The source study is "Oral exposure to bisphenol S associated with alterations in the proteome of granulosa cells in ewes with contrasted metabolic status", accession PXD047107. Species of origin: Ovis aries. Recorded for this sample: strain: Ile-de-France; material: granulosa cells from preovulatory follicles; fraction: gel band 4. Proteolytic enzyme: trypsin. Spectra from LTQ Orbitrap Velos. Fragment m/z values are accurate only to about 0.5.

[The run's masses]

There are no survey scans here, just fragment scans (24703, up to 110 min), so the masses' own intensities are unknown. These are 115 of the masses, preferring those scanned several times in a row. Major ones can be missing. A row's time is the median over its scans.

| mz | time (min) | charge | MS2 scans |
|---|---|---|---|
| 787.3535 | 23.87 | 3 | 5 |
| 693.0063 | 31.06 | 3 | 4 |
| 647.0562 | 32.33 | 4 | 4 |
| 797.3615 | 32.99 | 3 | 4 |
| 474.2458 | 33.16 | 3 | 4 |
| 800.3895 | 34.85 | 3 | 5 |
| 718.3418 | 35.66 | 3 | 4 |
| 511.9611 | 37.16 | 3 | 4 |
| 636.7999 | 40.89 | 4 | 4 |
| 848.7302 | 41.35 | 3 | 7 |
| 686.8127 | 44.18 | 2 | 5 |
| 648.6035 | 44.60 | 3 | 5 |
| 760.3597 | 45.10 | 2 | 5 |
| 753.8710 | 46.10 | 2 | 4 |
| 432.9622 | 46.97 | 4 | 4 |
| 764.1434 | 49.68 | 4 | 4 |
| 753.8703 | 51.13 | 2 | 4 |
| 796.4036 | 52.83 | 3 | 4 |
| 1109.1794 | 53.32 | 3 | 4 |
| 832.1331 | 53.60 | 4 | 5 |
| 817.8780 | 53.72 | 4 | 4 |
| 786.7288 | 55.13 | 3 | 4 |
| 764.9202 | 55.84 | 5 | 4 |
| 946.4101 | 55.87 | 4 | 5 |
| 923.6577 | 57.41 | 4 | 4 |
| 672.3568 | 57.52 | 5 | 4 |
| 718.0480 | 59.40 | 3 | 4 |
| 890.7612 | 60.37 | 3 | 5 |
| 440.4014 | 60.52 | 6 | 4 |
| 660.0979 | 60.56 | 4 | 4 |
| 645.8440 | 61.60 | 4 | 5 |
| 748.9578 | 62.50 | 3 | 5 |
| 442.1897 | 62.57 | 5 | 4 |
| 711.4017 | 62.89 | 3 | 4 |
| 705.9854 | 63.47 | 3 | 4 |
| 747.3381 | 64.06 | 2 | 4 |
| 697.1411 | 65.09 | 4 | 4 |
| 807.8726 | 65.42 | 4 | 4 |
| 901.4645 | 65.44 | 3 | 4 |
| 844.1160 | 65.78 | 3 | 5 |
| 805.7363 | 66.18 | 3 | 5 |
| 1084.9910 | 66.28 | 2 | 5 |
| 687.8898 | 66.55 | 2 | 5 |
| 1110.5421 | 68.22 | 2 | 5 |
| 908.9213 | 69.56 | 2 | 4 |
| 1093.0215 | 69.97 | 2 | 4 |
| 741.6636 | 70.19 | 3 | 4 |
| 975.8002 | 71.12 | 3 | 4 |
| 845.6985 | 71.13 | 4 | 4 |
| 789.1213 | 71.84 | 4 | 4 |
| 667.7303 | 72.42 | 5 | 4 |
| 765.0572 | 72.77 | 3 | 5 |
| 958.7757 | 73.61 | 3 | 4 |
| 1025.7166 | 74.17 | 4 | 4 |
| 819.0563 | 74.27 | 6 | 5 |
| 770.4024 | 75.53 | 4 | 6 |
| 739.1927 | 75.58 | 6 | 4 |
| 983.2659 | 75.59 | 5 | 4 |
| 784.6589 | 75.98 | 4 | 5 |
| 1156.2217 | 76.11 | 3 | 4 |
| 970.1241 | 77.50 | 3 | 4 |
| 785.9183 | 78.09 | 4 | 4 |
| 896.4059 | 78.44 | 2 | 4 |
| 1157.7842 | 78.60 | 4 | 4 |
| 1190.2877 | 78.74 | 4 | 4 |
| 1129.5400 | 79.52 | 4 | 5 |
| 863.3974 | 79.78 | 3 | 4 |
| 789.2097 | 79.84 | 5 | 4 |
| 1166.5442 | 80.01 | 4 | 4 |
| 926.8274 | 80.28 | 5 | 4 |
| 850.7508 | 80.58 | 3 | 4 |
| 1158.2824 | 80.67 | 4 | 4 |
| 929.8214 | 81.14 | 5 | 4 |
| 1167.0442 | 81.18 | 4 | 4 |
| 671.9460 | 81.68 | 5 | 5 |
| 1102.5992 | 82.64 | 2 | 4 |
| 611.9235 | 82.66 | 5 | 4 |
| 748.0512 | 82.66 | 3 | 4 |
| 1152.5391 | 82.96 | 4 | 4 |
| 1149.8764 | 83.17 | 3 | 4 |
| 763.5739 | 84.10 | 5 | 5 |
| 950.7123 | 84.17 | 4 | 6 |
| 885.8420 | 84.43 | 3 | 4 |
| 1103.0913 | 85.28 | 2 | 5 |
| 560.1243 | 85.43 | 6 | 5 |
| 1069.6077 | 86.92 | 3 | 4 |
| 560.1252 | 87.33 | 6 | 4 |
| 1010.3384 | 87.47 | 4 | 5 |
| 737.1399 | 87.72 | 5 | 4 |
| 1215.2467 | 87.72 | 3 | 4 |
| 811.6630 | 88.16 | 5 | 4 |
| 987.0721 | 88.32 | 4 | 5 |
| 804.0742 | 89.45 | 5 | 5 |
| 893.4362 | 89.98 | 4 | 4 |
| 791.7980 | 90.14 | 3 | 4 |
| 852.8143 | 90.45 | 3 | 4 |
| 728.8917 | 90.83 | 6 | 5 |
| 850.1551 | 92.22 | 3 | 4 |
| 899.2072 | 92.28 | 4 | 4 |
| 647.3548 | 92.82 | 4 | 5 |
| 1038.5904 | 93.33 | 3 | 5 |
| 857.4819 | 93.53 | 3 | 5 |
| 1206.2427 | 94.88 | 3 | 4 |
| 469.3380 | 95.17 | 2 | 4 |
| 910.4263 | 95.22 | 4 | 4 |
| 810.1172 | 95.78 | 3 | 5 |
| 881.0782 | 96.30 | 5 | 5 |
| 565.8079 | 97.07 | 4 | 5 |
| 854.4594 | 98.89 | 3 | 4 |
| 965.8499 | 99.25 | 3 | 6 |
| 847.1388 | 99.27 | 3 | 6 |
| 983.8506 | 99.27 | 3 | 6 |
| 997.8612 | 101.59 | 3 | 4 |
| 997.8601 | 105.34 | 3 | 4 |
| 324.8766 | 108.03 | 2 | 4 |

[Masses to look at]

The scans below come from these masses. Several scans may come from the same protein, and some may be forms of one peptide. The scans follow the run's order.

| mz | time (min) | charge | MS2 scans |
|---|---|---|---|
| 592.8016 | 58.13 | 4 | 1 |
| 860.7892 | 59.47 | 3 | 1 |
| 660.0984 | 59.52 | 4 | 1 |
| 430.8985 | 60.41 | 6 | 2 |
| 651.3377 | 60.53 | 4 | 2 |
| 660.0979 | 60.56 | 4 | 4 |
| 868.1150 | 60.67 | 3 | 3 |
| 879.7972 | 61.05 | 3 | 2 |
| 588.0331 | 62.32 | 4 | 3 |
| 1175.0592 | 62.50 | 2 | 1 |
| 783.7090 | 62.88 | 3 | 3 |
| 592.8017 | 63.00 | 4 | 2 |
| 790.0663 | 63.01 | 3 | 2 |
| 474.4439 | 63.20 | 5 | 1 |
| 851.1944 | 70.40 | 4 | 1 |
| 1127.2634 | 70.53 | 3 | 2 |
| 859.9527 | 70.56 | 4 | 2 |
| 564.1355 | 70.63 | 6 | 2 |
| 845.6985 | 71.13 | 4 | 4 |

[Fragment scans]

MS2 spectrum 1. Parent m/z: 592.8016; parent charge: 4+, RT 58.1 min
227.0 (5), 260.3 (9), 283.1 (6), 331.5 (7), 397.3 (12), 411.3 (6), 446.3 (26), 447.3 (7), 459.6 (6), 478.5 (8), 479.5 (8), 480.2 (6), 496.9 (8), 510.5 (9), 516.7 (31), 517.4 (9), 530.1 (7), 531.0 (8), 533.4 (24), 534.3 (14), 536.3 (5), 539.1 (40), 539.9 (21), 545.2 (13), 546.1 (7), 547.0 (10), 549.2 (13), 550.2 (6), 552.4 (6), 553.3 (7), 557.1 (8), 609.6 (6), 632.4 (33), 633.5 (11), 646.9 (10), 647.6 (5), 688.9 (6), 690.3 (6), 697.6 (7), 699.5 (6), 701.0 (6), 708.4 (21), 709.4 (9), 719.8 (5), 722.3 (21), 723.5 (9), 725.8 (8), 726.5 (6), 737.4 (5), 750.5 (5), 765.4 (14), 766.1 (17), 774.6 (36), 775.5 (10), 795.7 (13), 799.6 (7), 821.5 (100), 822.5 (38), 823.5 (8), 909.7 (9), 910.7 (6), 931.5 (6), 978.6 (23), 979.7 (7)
Putative IDs:
  AVGHLDDLPGTLSDLSDLHAH(+57.02)K	0.35
  AVGHLDDLPGTLSDLSDLH(+57.02)AHK	0.30
  AVGHLDDLPGTLSDLSDLHAHK(+57.02)	0.05
  none of these	0.30
Same sequence; the site is what is uncertain.
Ions assigned (best match):
b8^2 411.3
b5 or y13-H2O^3 478.5
y14^3 516.7
b11^2 539.1
y9^2 547.0
y4 549.2
y4 isotope 550.2
y11^2 646.9
b7-H2O 690.3
y12^2 697.6
b7 708.4
b7 isotope 709.4
y13^2 725.8
y14^2 774.6
b8 821.5
b8 isotope 822.5

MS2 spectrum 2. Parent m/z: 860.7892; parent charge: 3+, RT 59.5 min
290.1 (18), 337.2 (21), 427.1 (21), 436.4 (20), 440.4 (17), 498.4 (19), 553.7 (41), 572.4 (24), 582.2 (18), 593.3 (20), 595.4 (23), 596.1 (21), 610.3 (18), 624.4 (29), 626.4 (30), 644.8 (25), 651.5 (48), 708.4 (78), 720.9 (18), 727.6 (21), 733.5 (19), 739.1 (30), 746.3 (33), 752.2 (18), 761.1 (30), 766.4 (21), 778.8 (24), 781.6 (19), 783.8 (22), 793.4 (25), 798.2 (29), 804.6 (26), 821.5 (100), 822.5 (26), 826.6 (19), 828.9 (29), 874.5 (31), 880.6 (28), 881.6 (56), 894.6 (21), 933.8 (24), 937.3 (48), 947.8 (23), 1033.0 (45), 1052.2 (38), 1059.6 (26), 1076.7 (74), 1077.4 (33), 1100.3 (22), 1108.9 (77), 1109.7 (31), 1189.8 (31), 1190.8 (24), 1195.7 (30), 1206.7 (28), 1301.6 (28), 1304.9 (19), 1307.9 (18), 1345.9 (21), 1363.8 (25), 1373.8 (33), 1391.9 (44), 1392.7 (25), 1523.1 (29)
Putative IDs:
  AVGHLDDLPGTLSDLSDLHAHKLR	0.99
Ions assigned:
a4 337.2
y4 553.7
b6 593.3
b12^2 or y10^2 595.4
y5 624.4
b7 708.4
b8 821.5
b8 isotope 822.5
y7 874.5
y16^2 880.6
y17^2 937.3
y19^2 1052.2
y9 or b11 1076.7
y20^2 1108.9
y10 1189.8
y10 isotope 1190.8
y11 1304.9
y12 1391.9
y12 isotope 1392.7

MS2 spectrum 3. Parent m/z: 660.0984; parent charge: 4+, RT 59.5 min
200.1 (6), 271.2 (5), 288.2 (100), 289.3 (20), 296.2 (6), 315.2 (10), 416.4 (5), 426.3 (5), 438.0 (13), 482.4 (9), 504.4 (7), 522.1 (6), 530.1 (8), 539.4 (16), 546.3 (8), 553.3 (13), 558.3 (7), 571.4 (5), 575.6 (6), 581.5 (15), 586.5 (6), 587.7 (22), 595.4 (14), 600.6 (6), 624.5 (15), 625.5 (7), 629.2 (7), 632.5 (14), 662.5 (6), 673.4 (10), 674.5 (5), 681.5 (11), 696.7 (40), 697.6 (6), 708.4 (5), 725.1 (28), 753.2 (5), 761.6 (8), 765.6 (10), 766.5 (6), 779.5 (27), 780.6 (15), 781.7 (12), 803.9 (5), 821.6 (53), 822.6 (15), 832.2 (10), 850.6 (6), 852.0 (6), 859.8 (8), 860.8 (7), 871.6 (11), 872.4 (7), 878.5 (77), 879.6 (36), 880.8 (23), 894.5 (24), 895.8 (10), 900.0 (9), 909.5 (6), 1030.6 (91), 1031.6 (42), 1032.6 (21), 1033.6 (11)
Putative IDs:
  (+57.02)-AVGHLDDLPGTLSDLSDLHAHKLR	0.25
  AVGH(+57.02)LDDLPGTLSDLSDLHAHKLR	0.20
  AVGHLDD(+57.02)LPGTLSDLSDLHAHKLR	0.10
  AVGHLD(+57.02)DLPGTLSDLSDLHAHKLR	0.10
  none of these	0.35
Same sequence; the site is what is uncertain.
Ions assigned (best match):
y2 288.2
y3 416.4
y7^2 438.0
y16^3 587.7
y10^2 595.4
y5 624.5
y5 isotope 625.5
y12^2 696.7
b14^2 725.1
y13^2 753.2
y6 761.6
y15^2 832.2
y16-H2O^2 871.6
b8 878.5
b8 isotope 879.6

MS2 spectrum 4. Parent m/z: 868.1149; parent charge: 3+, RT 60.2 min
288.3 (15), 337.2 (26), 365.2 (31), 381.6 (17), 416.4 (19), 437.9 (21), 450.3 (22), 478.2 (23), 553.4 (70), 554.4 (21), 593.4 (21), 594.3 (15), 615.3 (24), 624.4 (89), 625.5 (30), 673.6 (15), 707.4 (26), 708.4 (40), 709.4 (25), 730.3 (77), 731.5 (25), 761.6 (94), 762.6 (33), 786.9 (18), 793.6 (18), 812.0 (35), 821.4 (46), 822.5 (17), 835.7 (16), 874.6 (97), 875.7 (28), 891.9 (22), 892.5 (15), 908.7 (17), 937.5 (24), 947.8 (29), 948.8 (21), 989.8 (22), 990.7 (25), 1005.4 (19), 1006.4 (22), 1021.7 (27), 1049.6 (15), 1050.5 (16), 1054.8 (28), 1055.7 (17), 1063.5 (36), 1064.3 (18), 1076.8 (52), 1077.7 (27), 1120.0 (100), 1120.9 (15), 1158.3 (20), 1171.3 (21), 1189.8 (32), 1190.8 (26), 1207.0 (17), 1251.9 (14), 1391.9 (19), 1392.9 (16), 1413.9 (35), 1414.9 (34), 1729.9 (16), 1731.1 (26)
Against scan 2, this peptide measures about 21.98 Da heavier. Recurring here: that scan's b6, b7, b8, y4, y5, y7 and y10. Moved by the same mass, divided by the ion's charge: scan 2's y12 to 1413.9, y16^2 to 891.9, y19^2 to 1063.5, y20^2 to 1120.0.
Putative IDs:
  AVGHLDDLPGTLSDLSDLHAHKLR and a sodium ion in place of a proton (+21.982 Da), position not fixed by the fragments	0.90
Ions assigned:
y2 288.3
a4 337.2
b4 365.2
y6^2 381.6
y3 416.4
y7^2 437.9
a5 450.3
b5 478.2
y4 553.4
y4 isotope 554.4
b6 593.4
y5 624.4
y5 isotope 625.5
y12^2 or b14^2 707.4
b7 708.4
y6 761.6
y6 isotope 762.6
a8 793.6
b8 821.4
b8 isotope 822.5
y7 874.6
y7 isotope 875.7
y16^2 891.9
y8 or b19^2 989.8
y18^2 1005.4
y19^2 1063.5
y9 1076.8
y9 isotope 1077.7
y20^2 1120.0
b22^2 1158.3
y10 1189.8
y10 isotope 1190.8
y12 1413.9
y12 isotope 1414.9

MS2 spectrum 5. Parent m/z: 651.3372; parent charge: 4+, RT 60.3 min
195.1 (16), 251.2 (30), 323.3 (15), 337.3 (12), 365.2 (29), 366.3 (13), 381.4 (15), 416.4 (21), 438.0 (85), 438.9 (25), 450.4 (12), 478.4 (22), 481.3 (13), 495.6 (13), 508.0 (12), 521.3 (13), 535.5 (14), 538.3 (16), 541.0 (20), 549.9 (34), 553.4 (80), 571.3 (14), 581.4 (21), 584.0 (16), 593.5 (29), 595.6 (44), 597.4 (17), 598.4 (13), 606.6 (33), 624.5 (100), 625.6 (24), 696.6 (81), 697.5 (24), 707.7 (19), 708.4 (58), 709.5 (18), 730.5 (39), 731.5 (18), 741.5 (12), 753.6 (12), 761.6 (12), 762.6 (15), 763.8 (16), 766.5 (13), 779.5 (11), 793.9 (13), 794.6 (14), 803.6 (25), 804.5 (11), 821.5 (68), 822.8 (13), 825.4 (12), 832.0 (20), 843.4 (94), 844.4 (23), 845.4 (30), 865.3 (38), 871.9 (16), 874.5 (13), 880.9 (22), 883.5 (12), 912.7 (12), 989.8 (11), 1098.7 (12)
Same neutral mass as scan 4, in a different charge state and at about the same time. A modification may sit on another residue here, which would move the fragments between the two sites. The peaks in common include that scan's b6, y3, y4, y5, y6, y6^2, y7 and y7^2.
Putative IDs:
  AVGHLDDLPGTLSDLSDLHAHKLR and a sodium ion in place of a proton (+21.982 Da), position not fixed by the fragments	0.90
Ions assigned:
a4 337.3
b4 365.2
y6^2 381.4
y3 416.4
y7^2 438.0
a5 450.4
b5 478.4
y8^2 495.6
b11^2 549.9
y4 553.4
b6 593.5
y10^2 595.6
b12-H2O^2 597.4
b12^2 606.6
y5 624.5
y5 isotope 625.6
y12^2 696.6
b14^2 707.7
b7 730.5
b7 isotope 731.5
y6 761.6
y14^2 803.6
b8-H2O 825.4
y15^2 832.0
b8 843.4
b8 isotope 844.4
b17^2 865.3
y7 874.5
b18-H2O^2 912.7
b11 1098.7

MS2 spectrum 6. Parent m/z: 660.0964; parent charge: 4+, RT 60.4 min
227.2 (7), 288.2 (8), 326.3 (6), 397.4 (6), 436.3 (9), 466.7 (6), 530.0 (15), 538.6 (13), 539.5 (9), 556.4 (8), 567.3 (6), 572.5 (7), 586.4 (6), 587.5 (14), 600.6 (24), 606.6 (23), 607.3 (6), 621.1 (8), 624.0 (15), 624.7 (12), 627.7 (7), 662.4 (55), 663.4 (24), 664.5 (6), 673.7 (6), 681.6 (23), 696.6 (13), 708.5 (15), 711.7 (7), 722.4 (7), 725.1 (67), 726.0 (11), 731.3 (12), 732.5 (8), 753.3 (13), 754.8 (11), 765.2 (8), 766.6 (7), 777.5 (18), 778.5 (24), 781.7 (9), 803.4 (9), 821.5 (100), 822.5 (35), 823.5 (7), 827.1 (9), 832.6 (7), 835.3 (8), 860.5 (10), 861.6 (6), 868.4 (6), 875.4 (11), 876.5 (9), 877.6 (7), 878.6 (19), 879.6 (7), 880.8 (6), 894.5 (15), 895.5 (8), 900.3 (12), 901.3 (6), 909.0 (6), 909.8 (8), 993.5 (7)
Putative IDs: no peptide assigned

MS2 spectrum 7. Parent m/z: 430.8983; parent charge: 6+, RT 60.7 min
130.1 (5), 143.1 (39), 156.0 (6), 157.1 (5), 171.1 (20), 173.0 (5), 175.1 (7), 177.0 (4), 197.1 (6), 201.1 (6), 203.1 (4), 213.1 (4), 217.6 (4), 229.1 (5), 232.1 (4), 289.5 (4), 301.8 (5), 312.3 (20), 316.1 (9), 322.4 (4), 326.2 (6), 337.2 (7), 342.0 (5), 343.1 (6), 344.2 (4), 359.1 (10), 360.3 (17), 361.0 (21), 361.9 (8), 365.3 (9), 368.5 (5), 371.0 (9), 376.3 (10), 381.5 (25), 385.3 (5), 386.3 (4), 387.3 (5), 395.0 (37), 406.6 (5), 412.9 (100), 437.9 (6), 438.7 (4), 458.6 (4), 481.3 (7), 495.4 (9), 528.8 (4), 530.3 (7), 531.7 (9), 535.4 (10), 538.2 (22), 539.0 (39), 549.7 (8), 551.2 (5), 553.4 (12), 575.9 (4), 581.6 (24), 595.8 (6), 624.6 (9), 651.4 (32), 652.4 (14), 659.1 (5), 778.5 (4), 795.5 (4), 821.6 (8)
Same neutral mass as scan 2, in a different charge state. The peaks in common include that scan's b8, y4 and y5.
Putative IDs:
  AVGHLDDLPGTLSDLSDLHAHKLR	0.99
Ions assigned:
a2 143.1
b2 171.1
y1 175.1
b4 365.3
y6^2 381.5
y8^2 495.4
y4-H2O 535.4
b11^2 or y9^2 539.0
y4 553.4
y5 624.6
b8 821.6

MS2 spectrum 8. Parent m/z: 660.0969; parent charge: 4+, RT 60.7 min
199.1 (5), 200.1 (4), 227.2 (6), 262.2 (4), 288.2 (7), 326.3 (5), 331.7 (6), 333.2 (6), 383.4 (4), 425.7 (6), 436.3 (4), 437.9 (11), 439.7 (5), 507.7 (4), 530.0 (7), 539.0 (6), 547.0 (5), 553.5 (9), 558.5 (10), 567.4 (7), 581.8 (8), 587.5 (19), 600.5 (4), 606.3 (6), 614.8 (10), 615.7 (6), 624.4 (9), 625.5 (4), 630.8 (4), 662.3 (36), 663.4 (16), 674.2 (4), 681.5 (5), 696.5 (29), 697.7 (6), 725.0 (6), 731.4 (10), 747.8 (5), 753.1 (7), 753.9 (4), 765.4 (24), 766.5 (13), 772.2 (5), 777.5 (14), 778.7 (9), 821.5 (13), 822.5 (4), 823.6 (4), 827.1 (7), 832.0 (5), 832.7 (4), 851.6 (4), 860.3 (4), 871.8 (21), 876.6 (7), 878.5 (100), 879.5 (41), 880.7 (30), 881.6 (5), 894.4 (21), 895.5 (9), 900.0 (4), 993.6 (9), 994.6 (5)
Putative IDs:
  AVGH(+57.02)LDDLPGTLSDLSDLHAHKLR	0.30
  (+57.02)-AVGHLDDLPGTLSDLSDLHAHKLR	0.20
  AVGHLD(+57.02)DLPGTLSDLSDLHAHKLR	0.10
  none of these	0.40
Same sequence; the site is what is uncertain.
Ions assigned (best match):
y2 288.2
y7^2 437.9
b8^2 439.7
y4 553.5
y16^3 587.5
b12-H2O^2 614.8
y5 624.4
y5 isotope 625.5
y12^2 696.5
b14^2 725.0
y13^2 753.1
b7 765.4
b7 isotope 766.5
y15^2 832.0
b8 878.5
b8 isotope 879.5

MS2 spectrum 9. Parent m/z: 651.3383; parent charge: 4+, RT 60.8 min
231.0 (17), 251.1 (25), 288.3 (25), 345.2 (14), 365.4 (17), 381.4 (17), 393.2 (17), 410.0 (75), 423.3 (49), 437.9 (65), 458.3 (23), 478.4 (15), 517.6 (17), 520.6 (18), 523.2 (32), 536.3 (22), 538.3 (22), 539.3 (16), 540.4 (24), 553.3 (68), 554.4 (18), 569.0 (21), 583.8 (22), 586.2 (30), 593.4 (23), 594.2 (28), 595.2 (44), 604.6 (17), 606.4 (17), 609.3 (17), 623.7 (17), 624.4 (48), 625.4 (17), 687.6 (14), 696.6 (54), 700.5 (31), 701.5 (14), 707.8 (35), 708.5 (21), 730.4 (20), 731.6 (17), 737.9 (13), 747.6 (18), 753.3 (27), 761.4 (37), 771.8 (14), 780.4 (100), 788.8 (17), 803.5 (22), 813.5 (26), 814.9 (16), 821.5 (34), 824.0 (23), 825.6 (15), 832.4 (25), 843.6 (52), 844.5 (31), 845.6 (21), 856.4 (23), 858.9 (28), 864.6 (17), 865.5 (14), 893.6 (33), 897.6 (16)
Putative IDs: unknown

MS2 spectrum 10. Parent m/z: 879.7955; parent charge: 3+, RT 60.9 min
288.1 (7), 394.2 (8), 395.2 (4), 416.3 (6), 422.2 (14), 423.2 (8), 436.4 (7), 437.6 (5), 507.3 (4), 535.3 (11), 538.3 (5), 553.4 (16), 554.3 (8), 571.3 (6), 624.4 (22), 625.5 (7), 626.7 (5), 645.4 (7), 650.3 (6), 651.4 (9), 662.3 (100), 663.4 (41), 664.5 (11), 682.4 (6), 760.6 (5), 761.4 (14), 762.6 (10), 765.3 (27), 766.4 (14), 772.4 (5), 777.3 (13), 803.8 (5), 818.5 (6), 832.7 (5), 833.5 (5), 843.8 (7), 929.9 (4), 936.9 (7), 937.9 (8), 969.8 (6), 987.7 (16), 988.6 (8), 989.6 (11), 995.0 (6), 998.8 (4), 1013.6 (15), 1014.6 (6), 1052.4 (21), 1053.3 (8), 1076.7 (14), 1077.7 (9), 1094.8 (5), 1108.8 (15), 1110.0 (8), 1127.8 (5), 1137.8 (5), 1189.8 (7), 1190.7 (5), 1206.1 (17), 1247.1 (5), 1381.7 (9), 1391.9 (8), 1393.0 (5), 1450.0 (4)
Against scan 7, the neutral mass is about 57.02 Da heavier. Recurring here: scan 7's y4 and y5. Shifted by that mass: that scan's b4 to 422.2.
Putative IDs:
  (+57.02)-AVGHLDDLPGTLSDLSDLHAHKLR	0.55
  AVGH(+57.02)LDDLPGTLSDLSDLHAHKLR	0.15
  none of these	0.30
Same sequence; the site is what is uncertain.
Ions assigned (best match):
y2 288.1
a4 394.2
y3 416.3
b4 422.2
a5 507.3
b5 535.3
y4 553.4
y5 624.4
y5 isotope 625.5
b6 650.3
y6 761.4
b7 765.3
b7 isotope 766.4
b15-H2O^2 772.4
y8 989.6
y19^2 1052.4
y9 1076.7
y9 isotope 1077.7
y20^2 1108.8
y10 1189.8
y10 isotope 1190.7
y12 1391.9
y12 isotope 1393.0

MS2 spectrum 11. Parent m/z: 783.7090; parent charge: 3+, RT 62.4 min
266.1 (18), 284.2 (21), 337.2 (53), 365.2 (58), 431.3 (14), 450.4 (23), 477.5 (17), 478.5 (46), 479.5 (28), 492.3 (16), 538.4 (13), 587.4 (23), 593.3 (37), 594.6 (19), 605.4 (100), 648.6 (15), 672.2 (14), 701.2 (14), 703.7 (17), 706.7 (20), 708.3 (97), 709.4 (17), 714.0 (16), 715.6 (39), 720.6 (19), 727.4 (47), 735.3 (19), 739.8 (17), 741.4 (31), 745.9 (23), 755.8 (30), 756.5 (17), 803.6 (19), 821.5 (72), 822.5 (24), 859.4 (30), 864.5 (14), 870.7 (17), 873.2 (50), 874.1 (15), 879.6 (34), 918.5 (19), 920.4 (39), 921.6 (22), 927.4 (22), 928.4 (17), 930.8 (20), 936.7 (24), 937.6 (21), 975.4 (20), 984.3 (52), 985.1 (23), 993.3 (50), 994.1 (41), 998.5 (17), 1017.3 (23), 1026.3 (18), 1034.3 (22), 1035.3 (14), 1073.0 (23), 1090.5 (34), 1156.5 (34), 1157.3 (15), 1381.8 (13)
Compared with scan 2, the neutral mass is about 231.24 Da lighter. Shared peaks include that scan's b6 and b7. Shifted by that mass, divided by the ion's charge: scan 2's y19^2 to 936.7 (y17^2 here), y20^2 to 993.3 (y18^2 here).
Putative IDs:
  AVGHLDDLPGTLSDLSDLHAHK + a calcium ion in place of two protons (+37.947 Da) (site open)	0.90
Ions assigned:
y2-H2O 266.1
y2 284.2
y3-H2O 337.2
b4 365.2
b5 478.5
y4 492.3
y5-H2O 587.4
b6 593.3
y5 605.4
b7 708.3
b7 isotope 709.4
b14^2 715.6
y6 720.6
y20^3 727.4
b21^3 735.3
b8 or y15^2 821.5
b17^2 873.2
b9 918.5
y8 920.4
y8 isotope 921.6
y17^2 936.7
b10 975.4
y18^2 993.3
y20^2 1090.5

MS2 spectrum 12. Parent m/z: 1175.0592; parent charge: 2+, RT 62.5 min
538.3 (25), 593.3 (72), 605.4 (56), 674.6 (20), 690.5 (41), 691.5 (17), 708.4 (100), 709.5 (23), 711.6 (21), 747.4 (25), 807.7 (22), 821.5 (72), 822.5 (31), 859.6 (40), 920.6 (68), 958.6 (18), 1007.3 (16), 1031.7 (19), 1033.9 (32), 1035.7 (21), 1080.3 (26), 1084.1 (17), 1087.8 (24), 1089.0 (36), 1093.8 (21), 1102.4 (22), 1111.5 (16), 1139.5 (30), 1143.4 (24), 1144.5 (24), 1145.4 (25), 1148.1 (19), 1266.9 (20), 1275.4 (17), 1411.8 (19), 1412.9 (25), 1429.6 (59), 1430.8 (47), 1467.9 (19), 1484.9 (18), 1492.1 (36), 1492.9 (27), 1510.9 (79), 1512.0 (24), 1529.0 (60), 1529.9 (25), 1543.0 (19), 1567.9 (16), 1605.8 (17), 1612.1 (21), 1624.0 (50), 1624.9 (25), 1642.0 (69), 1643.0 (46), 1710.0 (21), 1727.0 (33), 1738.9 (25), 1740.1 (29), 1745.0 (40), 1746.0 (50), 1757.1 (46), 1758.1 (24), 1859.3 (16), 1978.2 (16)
Putative IDs: no confident match

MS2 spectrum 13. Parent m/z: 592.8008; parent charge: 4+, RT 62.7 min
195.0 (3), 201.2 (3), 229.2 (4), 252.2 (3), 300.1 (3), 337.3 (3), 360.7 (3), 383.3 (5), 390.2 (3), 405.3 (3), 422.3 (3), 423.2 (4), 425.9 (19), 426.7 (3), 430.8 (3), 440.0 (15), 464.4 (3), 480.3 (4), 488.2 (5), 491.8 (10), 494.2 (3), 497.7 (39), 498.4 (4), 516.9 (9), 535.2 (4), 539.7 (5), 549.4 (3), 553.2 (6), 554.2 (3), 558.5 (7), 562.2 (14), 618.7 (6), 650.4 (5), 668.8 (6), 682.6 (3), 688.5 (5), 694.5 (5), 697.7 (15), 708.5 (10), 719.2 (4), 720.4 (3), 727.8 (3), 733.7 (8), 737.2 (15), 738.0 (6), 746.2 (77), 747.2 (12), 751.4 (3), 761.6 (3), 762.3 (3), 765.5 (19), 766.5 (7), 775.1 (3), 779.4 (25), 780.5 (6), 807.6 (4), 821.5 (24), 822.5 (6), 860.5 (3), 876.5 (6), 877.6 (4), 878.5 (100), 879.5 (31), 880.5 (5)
Putative IDs:
  (+57.02)-AVGHLDDLPGTLSDLSDLHAHK	0.55
  AVGH(+57.02)LDDLPGTLSDLSDLHAHK	0.20
  none of these	0.25
Same sequence; the site is what is uncertain.
Ions assigned (best match):
b4 422.3
b8^2 440.0
y14^3 497.7
b10^2 516.9
y10^2 562.2
b6 650.4
y13^2 697.7
y14^2 746.2
b7 765.5
b7 isotope 766.5
b8 878.5
b8 isotope 879.5

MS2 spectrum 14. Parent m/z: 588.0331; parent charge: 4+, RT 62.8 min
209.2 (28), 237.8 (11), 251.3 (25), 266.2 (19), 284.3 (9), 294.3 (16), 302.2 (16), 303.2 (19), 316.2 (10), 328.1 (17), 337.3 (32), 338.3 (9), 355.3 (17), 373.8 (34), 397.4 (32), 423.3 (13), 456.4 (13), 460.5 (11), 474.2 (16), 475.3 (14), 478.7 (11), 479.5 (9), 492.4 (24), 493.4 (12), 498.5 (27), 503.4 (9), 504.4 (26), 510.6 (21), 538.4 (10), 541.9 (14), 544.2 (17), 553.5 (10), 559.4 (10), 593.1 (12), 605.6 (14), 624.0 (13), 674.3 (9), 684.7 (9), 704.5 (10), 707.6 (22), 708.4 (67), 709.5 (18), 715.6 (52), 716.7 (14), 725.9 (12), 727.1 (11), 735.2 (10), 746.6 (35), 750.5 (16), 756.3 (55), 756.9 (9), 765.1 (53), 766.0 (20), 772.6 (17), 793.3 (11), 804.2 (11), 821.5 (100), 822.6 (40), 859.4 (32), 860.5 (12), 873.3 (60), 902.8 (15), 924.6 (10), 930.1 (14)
Same neutral mass as scan 11, at another charge and at about the same time. Recurring here: that scan's b7, b14^2, b17^2, y2, y4 and y5.
Putative IDs:
  AVGHLDDLPGTLSDLSDLHAHK + a calcium ion in place of two protons (+37.947 Da) (site open)	0.90
Ions assigned:
y2-H2O 266.2
y2 284.3
y3-H2O 337.3
y3 355.3
y4 492.4
y5 605.6
b7 708.4
b7 isotope 709.5
b14^2 715.6
y14^2 765.1
b8 or y15^2 821.5
b17^2 873.3

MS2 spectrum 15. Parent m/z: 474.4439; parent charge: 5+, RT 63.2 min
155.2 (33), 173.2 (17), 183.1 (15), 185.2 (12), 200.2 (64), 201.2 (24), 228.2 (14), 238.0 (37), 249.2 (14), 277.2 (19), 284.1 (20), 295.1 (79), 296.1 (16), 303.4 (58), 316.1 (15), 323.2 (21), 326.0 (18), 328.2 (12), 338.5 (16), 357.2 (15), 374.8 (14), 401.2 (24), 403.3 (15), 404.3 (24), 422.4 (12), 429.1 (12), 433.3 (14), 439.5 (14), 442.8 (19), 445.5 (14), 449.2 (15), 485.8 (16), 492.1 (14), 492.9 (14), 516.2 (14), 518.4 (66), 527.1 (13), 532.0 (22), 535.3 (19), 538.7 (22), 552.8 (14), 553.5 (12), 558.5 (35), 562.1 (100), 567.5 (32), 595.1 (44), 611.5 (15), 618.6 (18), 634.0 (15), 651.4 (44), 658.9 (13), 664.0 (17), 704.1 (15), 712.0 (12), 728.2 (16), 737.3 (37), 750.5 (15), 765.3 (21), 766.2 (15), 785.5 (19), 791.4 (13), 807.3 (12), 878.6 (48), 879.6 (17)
Putative IDs:
  (+57.02)-AVGHLDDLPGTLSDLSDLHAHK	0.55
  AVGH(+57.02)LDDLPGTLSDLSDLHAHK	0.15
  none of these	0.30
Same sequence; the site is what is uncertain.
Ions assigned (best match):
a2 200.2
b2 228.2
y2 284.1
y5^2 303.4
b4-H2O or y7^2 404.3
y9^2 518.4
b5 535.3
b11-H2O^2 558.5
b11^2 567.5
y11^2 618.6
b7 765.3
y7 807.3
b8 878.6
b8 isotope 879.6

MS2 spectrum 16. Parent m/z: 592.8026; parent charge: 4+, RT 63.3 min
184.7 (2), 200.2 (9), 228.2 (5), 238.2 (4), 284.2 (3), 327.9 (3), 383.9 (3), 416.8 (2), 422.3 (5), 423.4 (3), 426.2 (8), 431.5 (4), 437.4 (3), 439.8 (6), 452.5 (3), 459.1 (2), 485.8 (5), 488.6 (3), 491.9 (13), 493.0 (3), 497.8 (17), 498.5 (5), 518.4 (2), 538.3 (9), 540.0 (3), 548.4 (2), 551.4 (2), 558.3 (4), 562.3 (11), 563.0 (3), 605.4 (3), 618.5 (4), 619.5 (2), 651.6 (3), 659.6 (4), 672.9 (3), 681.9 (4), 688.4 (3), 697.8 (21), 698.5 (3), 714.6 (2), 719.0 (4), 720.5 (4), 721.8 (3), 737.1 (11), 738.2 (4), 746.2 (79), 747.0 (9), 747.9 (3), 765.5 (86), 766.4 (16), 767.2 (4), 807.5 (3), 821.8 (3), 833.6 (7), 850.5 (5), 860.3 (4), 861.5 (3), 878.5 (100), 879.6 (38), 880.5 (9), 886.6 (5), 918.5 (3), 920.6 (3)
Putative IDs:
  (+57.02)-AVGHLDDLPGTLSDLSDLHAHK	0.45
  AVGH(+57.02)LDDLPGTLSDLSDLHAHK	0.20
  none of these	0.35
Same sequence; the site is what is uncertain.
Ions assigned (best match):
a2 200.2
b2 228.2
y2 284.2
b4 422.3
y14^3 497.8
y5 605.4
y11^2 618.5
y13^2 697.8
y6 720.5
y14-H2O^2 737.1
y14^2 746.2
b7 765.5
b7 isotope 766.4
y7 807.5
b8 878.5
b8 isotope 879.6
y8 920.6

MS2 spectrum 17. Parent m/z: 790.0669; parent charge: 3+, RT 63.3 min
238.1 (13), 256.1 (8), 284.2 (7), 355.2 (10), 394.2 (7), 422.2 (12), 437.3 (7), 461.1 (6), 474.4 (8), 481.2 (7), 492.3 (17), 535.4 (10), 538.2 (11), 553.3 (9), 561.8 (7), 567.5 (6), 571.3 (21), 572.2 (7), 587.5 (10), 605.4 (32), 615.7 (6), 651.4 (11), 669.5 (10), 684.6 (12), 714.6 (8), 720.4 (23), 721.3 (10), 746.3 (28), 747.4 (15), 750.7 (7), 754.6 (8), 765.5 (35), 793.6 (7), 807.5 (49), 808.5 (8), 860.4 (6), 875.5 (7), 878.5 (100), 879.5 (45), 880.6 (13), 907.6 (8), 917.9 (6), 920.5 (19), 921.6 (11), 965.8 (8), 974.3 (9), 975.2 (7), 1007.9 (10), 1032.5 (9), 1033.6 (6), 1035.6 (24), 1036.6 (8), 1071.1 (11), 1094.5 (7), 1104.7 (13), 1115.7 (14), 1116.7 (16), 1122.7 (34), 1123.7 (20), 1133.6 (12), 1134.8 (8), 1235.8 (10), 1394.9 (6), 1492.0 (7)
Relative to scan 11, this peptide measures about 19.07 Da heavier. The peaks in common include scan 11's y2, y4, y5, y6 and y8.
Putative IDs:
  (+57.02)-AVGHLDDLPGTLSDLSDLHAHK	0.65
  AVGH(+57.02)LDDLPGTLSDLSDLHAHK	0.05
  none of these	0.30
Same sequence; the site is what is uncertain.
Ions assigned (best match):
y2 284.2
y3 355.2
a4 394.2
b4 422.2
y4-H2O 474.4
y4 492.3
b5 535.4
y10^2 561.8
b11^2 567.5
y5 605.4
y20^3 714.6
y6 720.4
y6 isotope 721.3
y14^2 746.3
b7 765.5
y15-H2O^2 793.6
y7 807.5
y7 isotope 808.5
b8 878.5
b8 isotope 879.5
y8 920.5
y8 isotope 921.6
y18^2 974.3
b19^2 1007.9
b10 1032.5
y9 1035.6
y9 isotope 1036.6
y20^2 1071.1
y10-H2O 1104.7
b11-H2O 1115.7
y10 1122.7
y10 isotope 1123.7
b11 1133.6
y11 1235.8

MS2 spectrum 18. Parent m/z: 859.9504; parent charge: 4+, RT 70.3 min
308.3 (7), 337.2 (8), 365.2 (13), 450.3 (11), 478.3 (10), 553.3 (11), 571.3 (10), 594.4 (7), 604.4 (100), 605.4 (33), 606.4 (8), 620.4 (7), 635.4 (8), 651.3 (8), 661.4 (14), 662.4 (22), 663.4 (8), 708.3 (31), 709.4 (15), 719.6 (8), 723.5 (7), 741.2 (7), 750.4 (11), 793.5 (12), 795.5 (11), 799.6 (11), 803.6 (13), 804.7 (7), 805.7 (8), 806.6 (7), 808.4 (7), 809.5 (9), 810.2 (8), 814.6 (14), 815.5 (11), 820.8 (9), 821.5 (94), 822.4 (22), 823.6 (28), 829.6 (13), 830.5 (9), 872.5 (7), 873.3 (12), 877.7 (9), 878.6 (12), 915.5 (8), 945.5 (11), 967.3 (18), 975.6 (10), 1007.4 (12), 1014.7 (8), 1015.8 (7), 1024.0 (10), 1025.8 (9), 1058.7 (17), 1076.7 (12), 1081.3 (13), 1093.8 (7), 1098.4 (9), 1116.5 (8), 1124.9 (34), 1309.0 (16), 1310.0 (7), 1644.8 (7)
Putative IDs: no confident match

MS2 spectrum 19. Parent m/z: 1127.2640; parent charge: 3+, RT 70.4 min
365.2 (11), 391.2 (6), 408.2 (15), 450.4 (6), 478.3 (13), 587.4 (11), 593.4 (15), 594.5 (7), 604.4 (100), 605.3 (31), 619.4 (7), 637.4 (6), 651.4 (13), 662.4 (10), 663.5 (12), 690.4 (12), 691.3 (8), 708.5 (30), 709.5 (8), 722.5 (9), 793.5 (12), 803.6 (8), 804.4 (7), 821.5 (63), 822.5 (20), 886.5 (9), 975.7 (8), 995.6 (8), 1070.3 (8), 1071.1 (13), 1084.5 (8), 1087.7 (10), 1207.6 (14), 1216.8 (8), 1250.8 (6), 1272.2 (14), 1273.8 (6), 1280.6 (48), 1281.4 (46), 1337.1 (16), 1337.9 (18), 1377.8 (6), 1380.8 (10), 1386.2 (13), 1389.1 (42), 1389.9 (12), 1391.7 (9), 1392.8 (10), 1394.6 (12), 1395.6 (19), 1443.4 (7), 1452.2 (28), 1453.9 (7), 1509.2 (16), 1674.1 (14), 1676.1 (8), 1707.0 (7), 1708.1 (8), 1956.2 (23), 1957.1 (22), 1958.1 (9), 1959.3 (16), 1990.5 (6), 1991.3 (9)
Compared with scan 2, this peptide measures about 799.42 Da heavier. Shared peaks include that scan's b6, b7 and b8. Moved by the same mass, divided by the ion's charge: that scan's y7 to 1674.1 (y14 here), y16^2 to 1280.6 (y23^2 here), y17^2 to 1337.1 (y24^2 here), y19^2 to 1452.2 (y26^2 here).
Putative IDs:
  AVGHLDDLPGTLSDLSDLHAHKLRVDPVNFK	0.90
Ions assigned:
b4 365.2
y3-NH3 391.2
y3 408.2
a5 450.4
b5 478.3
y5-NH3 587.4
b6 593.4
b6 isotope 594.5
y5 604.4
y5 isotope 605.3
b7-H2O 690.4
b7 708.5
b7 isotope 709.5
b21^3 722.5
a8 793.5
b8-H2O 803.6
b8 821.5
b8 isotope 822.5
y9 1087.7
y23^2 1280.6
y24^2 1337.1
b26^2 1389.1
b14 1391.7
y25^2 1394.6
y26^2 1452.2
y14 1674.1
b17 1707.0
b17 isotope 1708.1

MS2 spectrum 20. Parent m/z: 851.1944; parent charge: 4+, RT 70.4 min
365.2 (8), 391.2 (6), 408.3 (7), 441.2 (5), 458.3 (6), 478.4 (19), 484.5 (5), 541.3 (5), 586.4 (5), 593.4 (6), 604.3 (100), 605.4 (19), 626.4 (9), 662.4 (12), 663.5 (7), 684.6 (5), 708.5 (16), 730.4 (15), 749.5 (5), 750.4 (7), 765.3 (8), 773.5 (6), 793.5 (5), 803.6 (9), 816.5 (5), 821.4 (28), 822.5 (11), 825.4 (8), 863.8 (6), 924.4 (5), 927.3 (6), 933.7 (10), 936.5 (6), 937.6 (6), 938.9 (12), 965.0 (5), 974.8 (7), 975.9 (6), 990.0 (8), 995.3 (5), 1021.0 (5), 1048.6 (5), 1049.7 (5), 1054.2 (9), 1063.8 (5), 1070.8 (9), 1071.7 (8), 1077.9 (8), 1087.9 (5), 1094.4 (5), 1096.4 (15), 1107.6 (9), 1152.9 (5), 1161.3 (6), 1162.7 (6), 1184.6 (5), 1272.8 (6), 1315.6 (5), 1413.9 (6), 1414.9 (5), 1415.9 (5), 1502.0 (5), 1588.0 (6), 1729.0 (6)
Putative IDs: unassigned

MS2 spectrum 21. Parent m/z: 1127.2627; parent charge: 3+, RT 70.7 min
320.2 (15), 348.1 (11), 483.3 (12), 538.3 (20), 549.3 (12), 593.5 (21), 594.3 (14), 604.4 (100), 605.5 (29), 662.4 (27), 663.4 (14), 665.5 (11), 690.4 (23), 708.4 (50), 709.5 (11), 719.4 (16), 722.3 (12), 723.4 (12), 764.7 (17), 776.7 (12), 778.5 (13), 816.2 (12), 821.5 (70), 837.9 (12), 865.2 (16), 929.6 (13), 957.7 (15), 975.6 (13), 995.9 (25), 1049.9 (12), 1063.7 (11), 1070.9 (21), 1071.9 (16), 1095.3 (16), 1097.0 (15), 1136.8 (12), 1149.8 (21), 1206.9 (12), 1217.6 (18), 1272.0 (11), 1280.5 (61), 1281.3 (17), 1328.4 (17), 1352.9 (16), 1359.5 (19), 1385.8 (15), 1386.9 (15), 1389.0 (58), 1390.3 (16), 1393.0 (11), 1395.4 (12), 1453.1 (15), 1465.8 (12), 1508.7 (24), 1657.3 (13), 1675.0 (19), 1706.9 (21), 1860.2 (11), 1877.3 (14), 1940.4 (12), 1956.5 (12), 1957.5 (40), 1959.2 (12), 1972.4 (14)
The same precursor as scan 19 and at about the same time. The peaks in common include that scan's b7, b8, b17, b26^2, y5 and y23^2.
Putative IDs:
  AVGHLDDLPGTLSDLSDLHAHKLRVDPVNFK	0.90
Ions assigned:
y5 604.4
y5 isotope 605.5
b7-H2O 690.4
b7 708.4
b7 isotope 709.5
y6 719.4
b8 821.5
b10-H2O or y8-NH3 957.7
b10 975.6
y29^3 1070.9
y23^2 1280.5
y11 1352.9
b26^2 1389.0
y27^2 1508.7
b17 1706.9

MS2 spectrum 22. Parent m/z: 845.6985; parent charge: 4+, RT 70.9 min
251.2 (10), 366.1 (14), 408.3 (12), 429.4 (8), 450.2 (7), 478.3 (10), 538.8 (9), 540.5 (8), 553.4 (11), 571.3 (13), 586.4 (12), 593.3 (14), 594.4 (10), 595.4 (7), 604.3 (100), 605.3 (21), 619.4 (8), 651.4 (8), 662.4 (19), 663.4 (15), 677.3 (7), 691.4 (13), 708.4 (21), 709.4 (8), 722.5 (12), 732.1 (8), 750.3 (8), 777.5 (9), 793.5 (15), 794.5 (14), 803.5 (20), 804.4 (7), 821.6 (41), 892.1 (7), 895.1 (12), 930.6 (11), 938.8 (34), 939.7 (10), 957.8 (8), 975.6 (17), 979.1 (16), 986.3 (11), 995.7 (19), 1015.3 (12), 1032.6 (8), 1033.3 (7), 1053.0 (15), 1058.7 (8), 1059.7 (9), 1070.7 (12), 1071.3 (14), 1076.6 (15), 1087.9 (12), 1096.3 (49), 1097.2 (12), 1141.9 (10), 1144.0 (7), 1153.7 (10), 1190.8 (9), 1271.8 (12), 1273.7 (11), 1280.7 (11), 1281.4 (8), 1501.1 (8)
Same neutral mass as scan 21, in a different charge state and at about the same time. Shared peaks include scan 21's b7, b10 and y5.
Putative IDs:
  AVGHLDDLPGTLSDLSDLHAHKLRVDPVNFK	0.99
Ions assigned:
y3 408.3
b5 478.3
b11^2 538.8
y5-H2O 586.4
b6 593.3
y5 604.3
y5 isotope 605.3
b7 708.4
b7 isotope 709.4
b21^3 722.5
a8 793.5
b8-H2O 803.5
b8-H2O isotope 804.4
b8 or y22^3 821.6
y15^2 895.1
y16^2 938.8
b10 975.6
b19^2 979.1
y18^2 1053.0
b11-H2O 1058.7
y9-NH3 or y29^3 1070.7
b11 1076.6
y19^2 1096.3

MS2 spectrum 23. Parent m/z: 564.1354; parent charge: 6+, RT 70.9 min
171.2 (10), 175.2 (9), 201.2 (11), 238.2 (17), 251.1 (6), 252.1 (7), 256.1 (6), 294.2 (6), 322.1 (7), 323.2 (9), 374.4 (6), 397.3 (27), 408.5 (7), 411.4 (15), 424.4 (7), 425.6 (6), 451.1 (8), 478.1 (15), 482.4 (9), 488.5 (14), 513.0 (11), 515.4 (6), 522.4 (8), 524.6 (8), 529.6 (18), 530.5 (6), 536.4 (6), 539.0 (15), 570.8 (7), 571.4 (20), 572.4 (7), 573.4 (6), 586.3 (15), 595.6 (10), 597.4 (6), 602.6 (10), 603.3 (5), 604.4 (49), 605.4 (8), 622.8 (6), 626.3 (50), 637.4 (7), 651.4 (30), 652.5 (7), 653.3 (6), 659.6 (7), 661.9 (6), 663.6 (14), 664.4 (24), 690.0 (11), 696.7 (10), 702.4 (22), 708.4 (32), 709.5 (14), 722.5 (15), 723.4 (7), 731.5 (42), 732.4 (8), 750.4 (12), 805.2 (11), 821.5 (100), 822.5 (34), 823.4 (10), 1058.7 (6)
The same neutral mass as scan 19, at another charge. The peaks in common include scan 19's b7, b8, b21^3 and y5.
Putative IDs:
  AVGHLDDLPGTLSDLSDLHAHKLRVDPVNFK	0.99
Ions assigned:
b2 171.2
y2 294.2
b8^2 411.4
b10^2 488.5
b11^2 539.0
y5-H2O or b12-H2O^2 586.3
b12^2 595.6
y5 604.4
y5 isotope 605.4
y16^3 626.3
y6-NH3 or y18^3 702.4
b7 708.4
b7 isotope 709.5
b21^3 722.5
y19^3 731.5
b8 821.5
b8 isotope 822.5

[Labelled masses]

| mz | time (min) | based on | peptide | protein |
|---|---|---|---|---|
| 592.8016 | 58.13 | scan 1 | AVGHLDDLPGTLSDLSDLHAH(+57.02)K (only a guess) | Hemoglobin subunit alpha-1/2 (P68240) (or a close relative), if the peptide is right |
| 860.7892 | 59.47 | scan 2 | AVGHLDDLPGTLSDLSDLHAHKLR | Hemoglobin subunit alpha-1/2 (P68240) (or a close relative) |
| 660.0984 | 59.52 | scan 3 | (+57.02)-AVGHLDDLPGTLSDLSDLHAHKLR (only a guess) | Hemoglobin subunit alpha-1/2 (P68240) (or a close relative), if the peptide is right |
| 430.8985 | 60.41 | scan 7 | AVGHLDDLPGTLSDLSDLHAHKLR | Hemoglobin subunit alpha-1/2 (P68240) (or a close relative) |
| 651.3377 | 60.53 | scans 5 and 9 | AVGHLDDLPGTLSDLSDLHAHKLR with a sodium ion in place of a proton (+21.982 Da) (unlocalised) | Hemoglobin subunit alpha-1/2 (P68240) (or a close relative) |
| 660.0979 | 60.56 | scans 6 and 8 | AVGH(+57.02)LDDLPGTLSDLSDLHAHKLR (only a guess) | Hemoglobin subunit alpha-1/2 (P68240) (or a close relative), if the peptide is right |
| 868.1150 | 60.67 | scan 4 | AVGHLDDLPGTLSDLSDLHAHKLR, carrying a sodium ion in place of a proton (+21.982 Da) at an undetermined site | Hemoglobin subunit alpha-1/2 (P68240) (or a close relative) |
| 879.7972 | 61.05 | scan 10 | (+57.02)-AVGHLDDLPGTLSDLSDLHAHKLR (uncertain) | Hemoglobin subunit alpha-1/2 (P68240) (or a close relative), if the peptide is right |
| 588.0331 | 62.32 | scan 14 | AVGHLDDLPGTLSDLSDLHAHK with a calcium ion in place of two protons (+37.947 Da) (unlocalised) | Hemoglobin subunit alpha-1/2 (P68240) (or a close relative) |
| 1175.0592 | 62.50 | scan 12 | unassigned | - |
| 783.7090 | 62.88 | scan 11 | AVGHLDDLPGTLSDLSDLHAHK with a calcium ion in place of two protons (+37.947 Da); the site is not settled | Hemoglobin subunit alpha-1/2 (P68240) (or a close relative) |
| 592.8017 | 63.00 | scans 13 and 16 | (+57.02)-AVGHLDDLPGTLSDLSDLHAHK (uncertain) | Hemoglobin subunit alpha-1/2 (P68240) (or a close relative), if the peptide is right |
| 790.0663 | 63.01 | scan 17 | (+57.02)-AVGHLDDLPGTLSDLSDLHAHK (uncertain) | Hemoglobin subunit alpha-1/2 (P68240) (or a close relative), if the peptide is right |
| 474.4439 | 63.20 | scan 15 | (+57.02)-AVGHLDDLPGTLSDLSDLHAHK (uncertain) | Hemoglobin subunit alpha-1/2 (P68240) (or a close relative), if the peptide is right |
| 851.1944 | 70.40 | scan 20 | unassigned | - |
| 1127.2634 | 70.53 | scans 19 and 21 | AVGHLDDLPGTLSDLSDLHAHKLRVDPVNFK | Hemoglobin subunit alpha-1/2 (P68240) (or a close relative) |
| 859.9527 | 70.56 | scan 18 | unassigned | - |
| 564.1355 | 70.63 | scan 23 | AVGHLDDLPGTLSDLSDLHAHKLRVDPVNFK | Hemoglobin subunit alpha-1/2 (P68240) (or a close relative) |
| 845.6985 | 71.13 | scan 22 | AVGHLDDLPGTLSDLSDLHAHKLRVDPVNFK | Hemoglobin subunit alpha-1/2 (P68240) (or a close relative) |

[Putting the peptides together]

- Scans 2, 4, 5, 7, 11, 14, 19, 21, 22 and 23: 3 peptides of Hemoglobin subunit alpha-1/2 (P68240). These scans cover residues 70-100 of its 142 residues. Scans 1, 3, 8, 10, 13, 15, 16 and 17 may belong here too.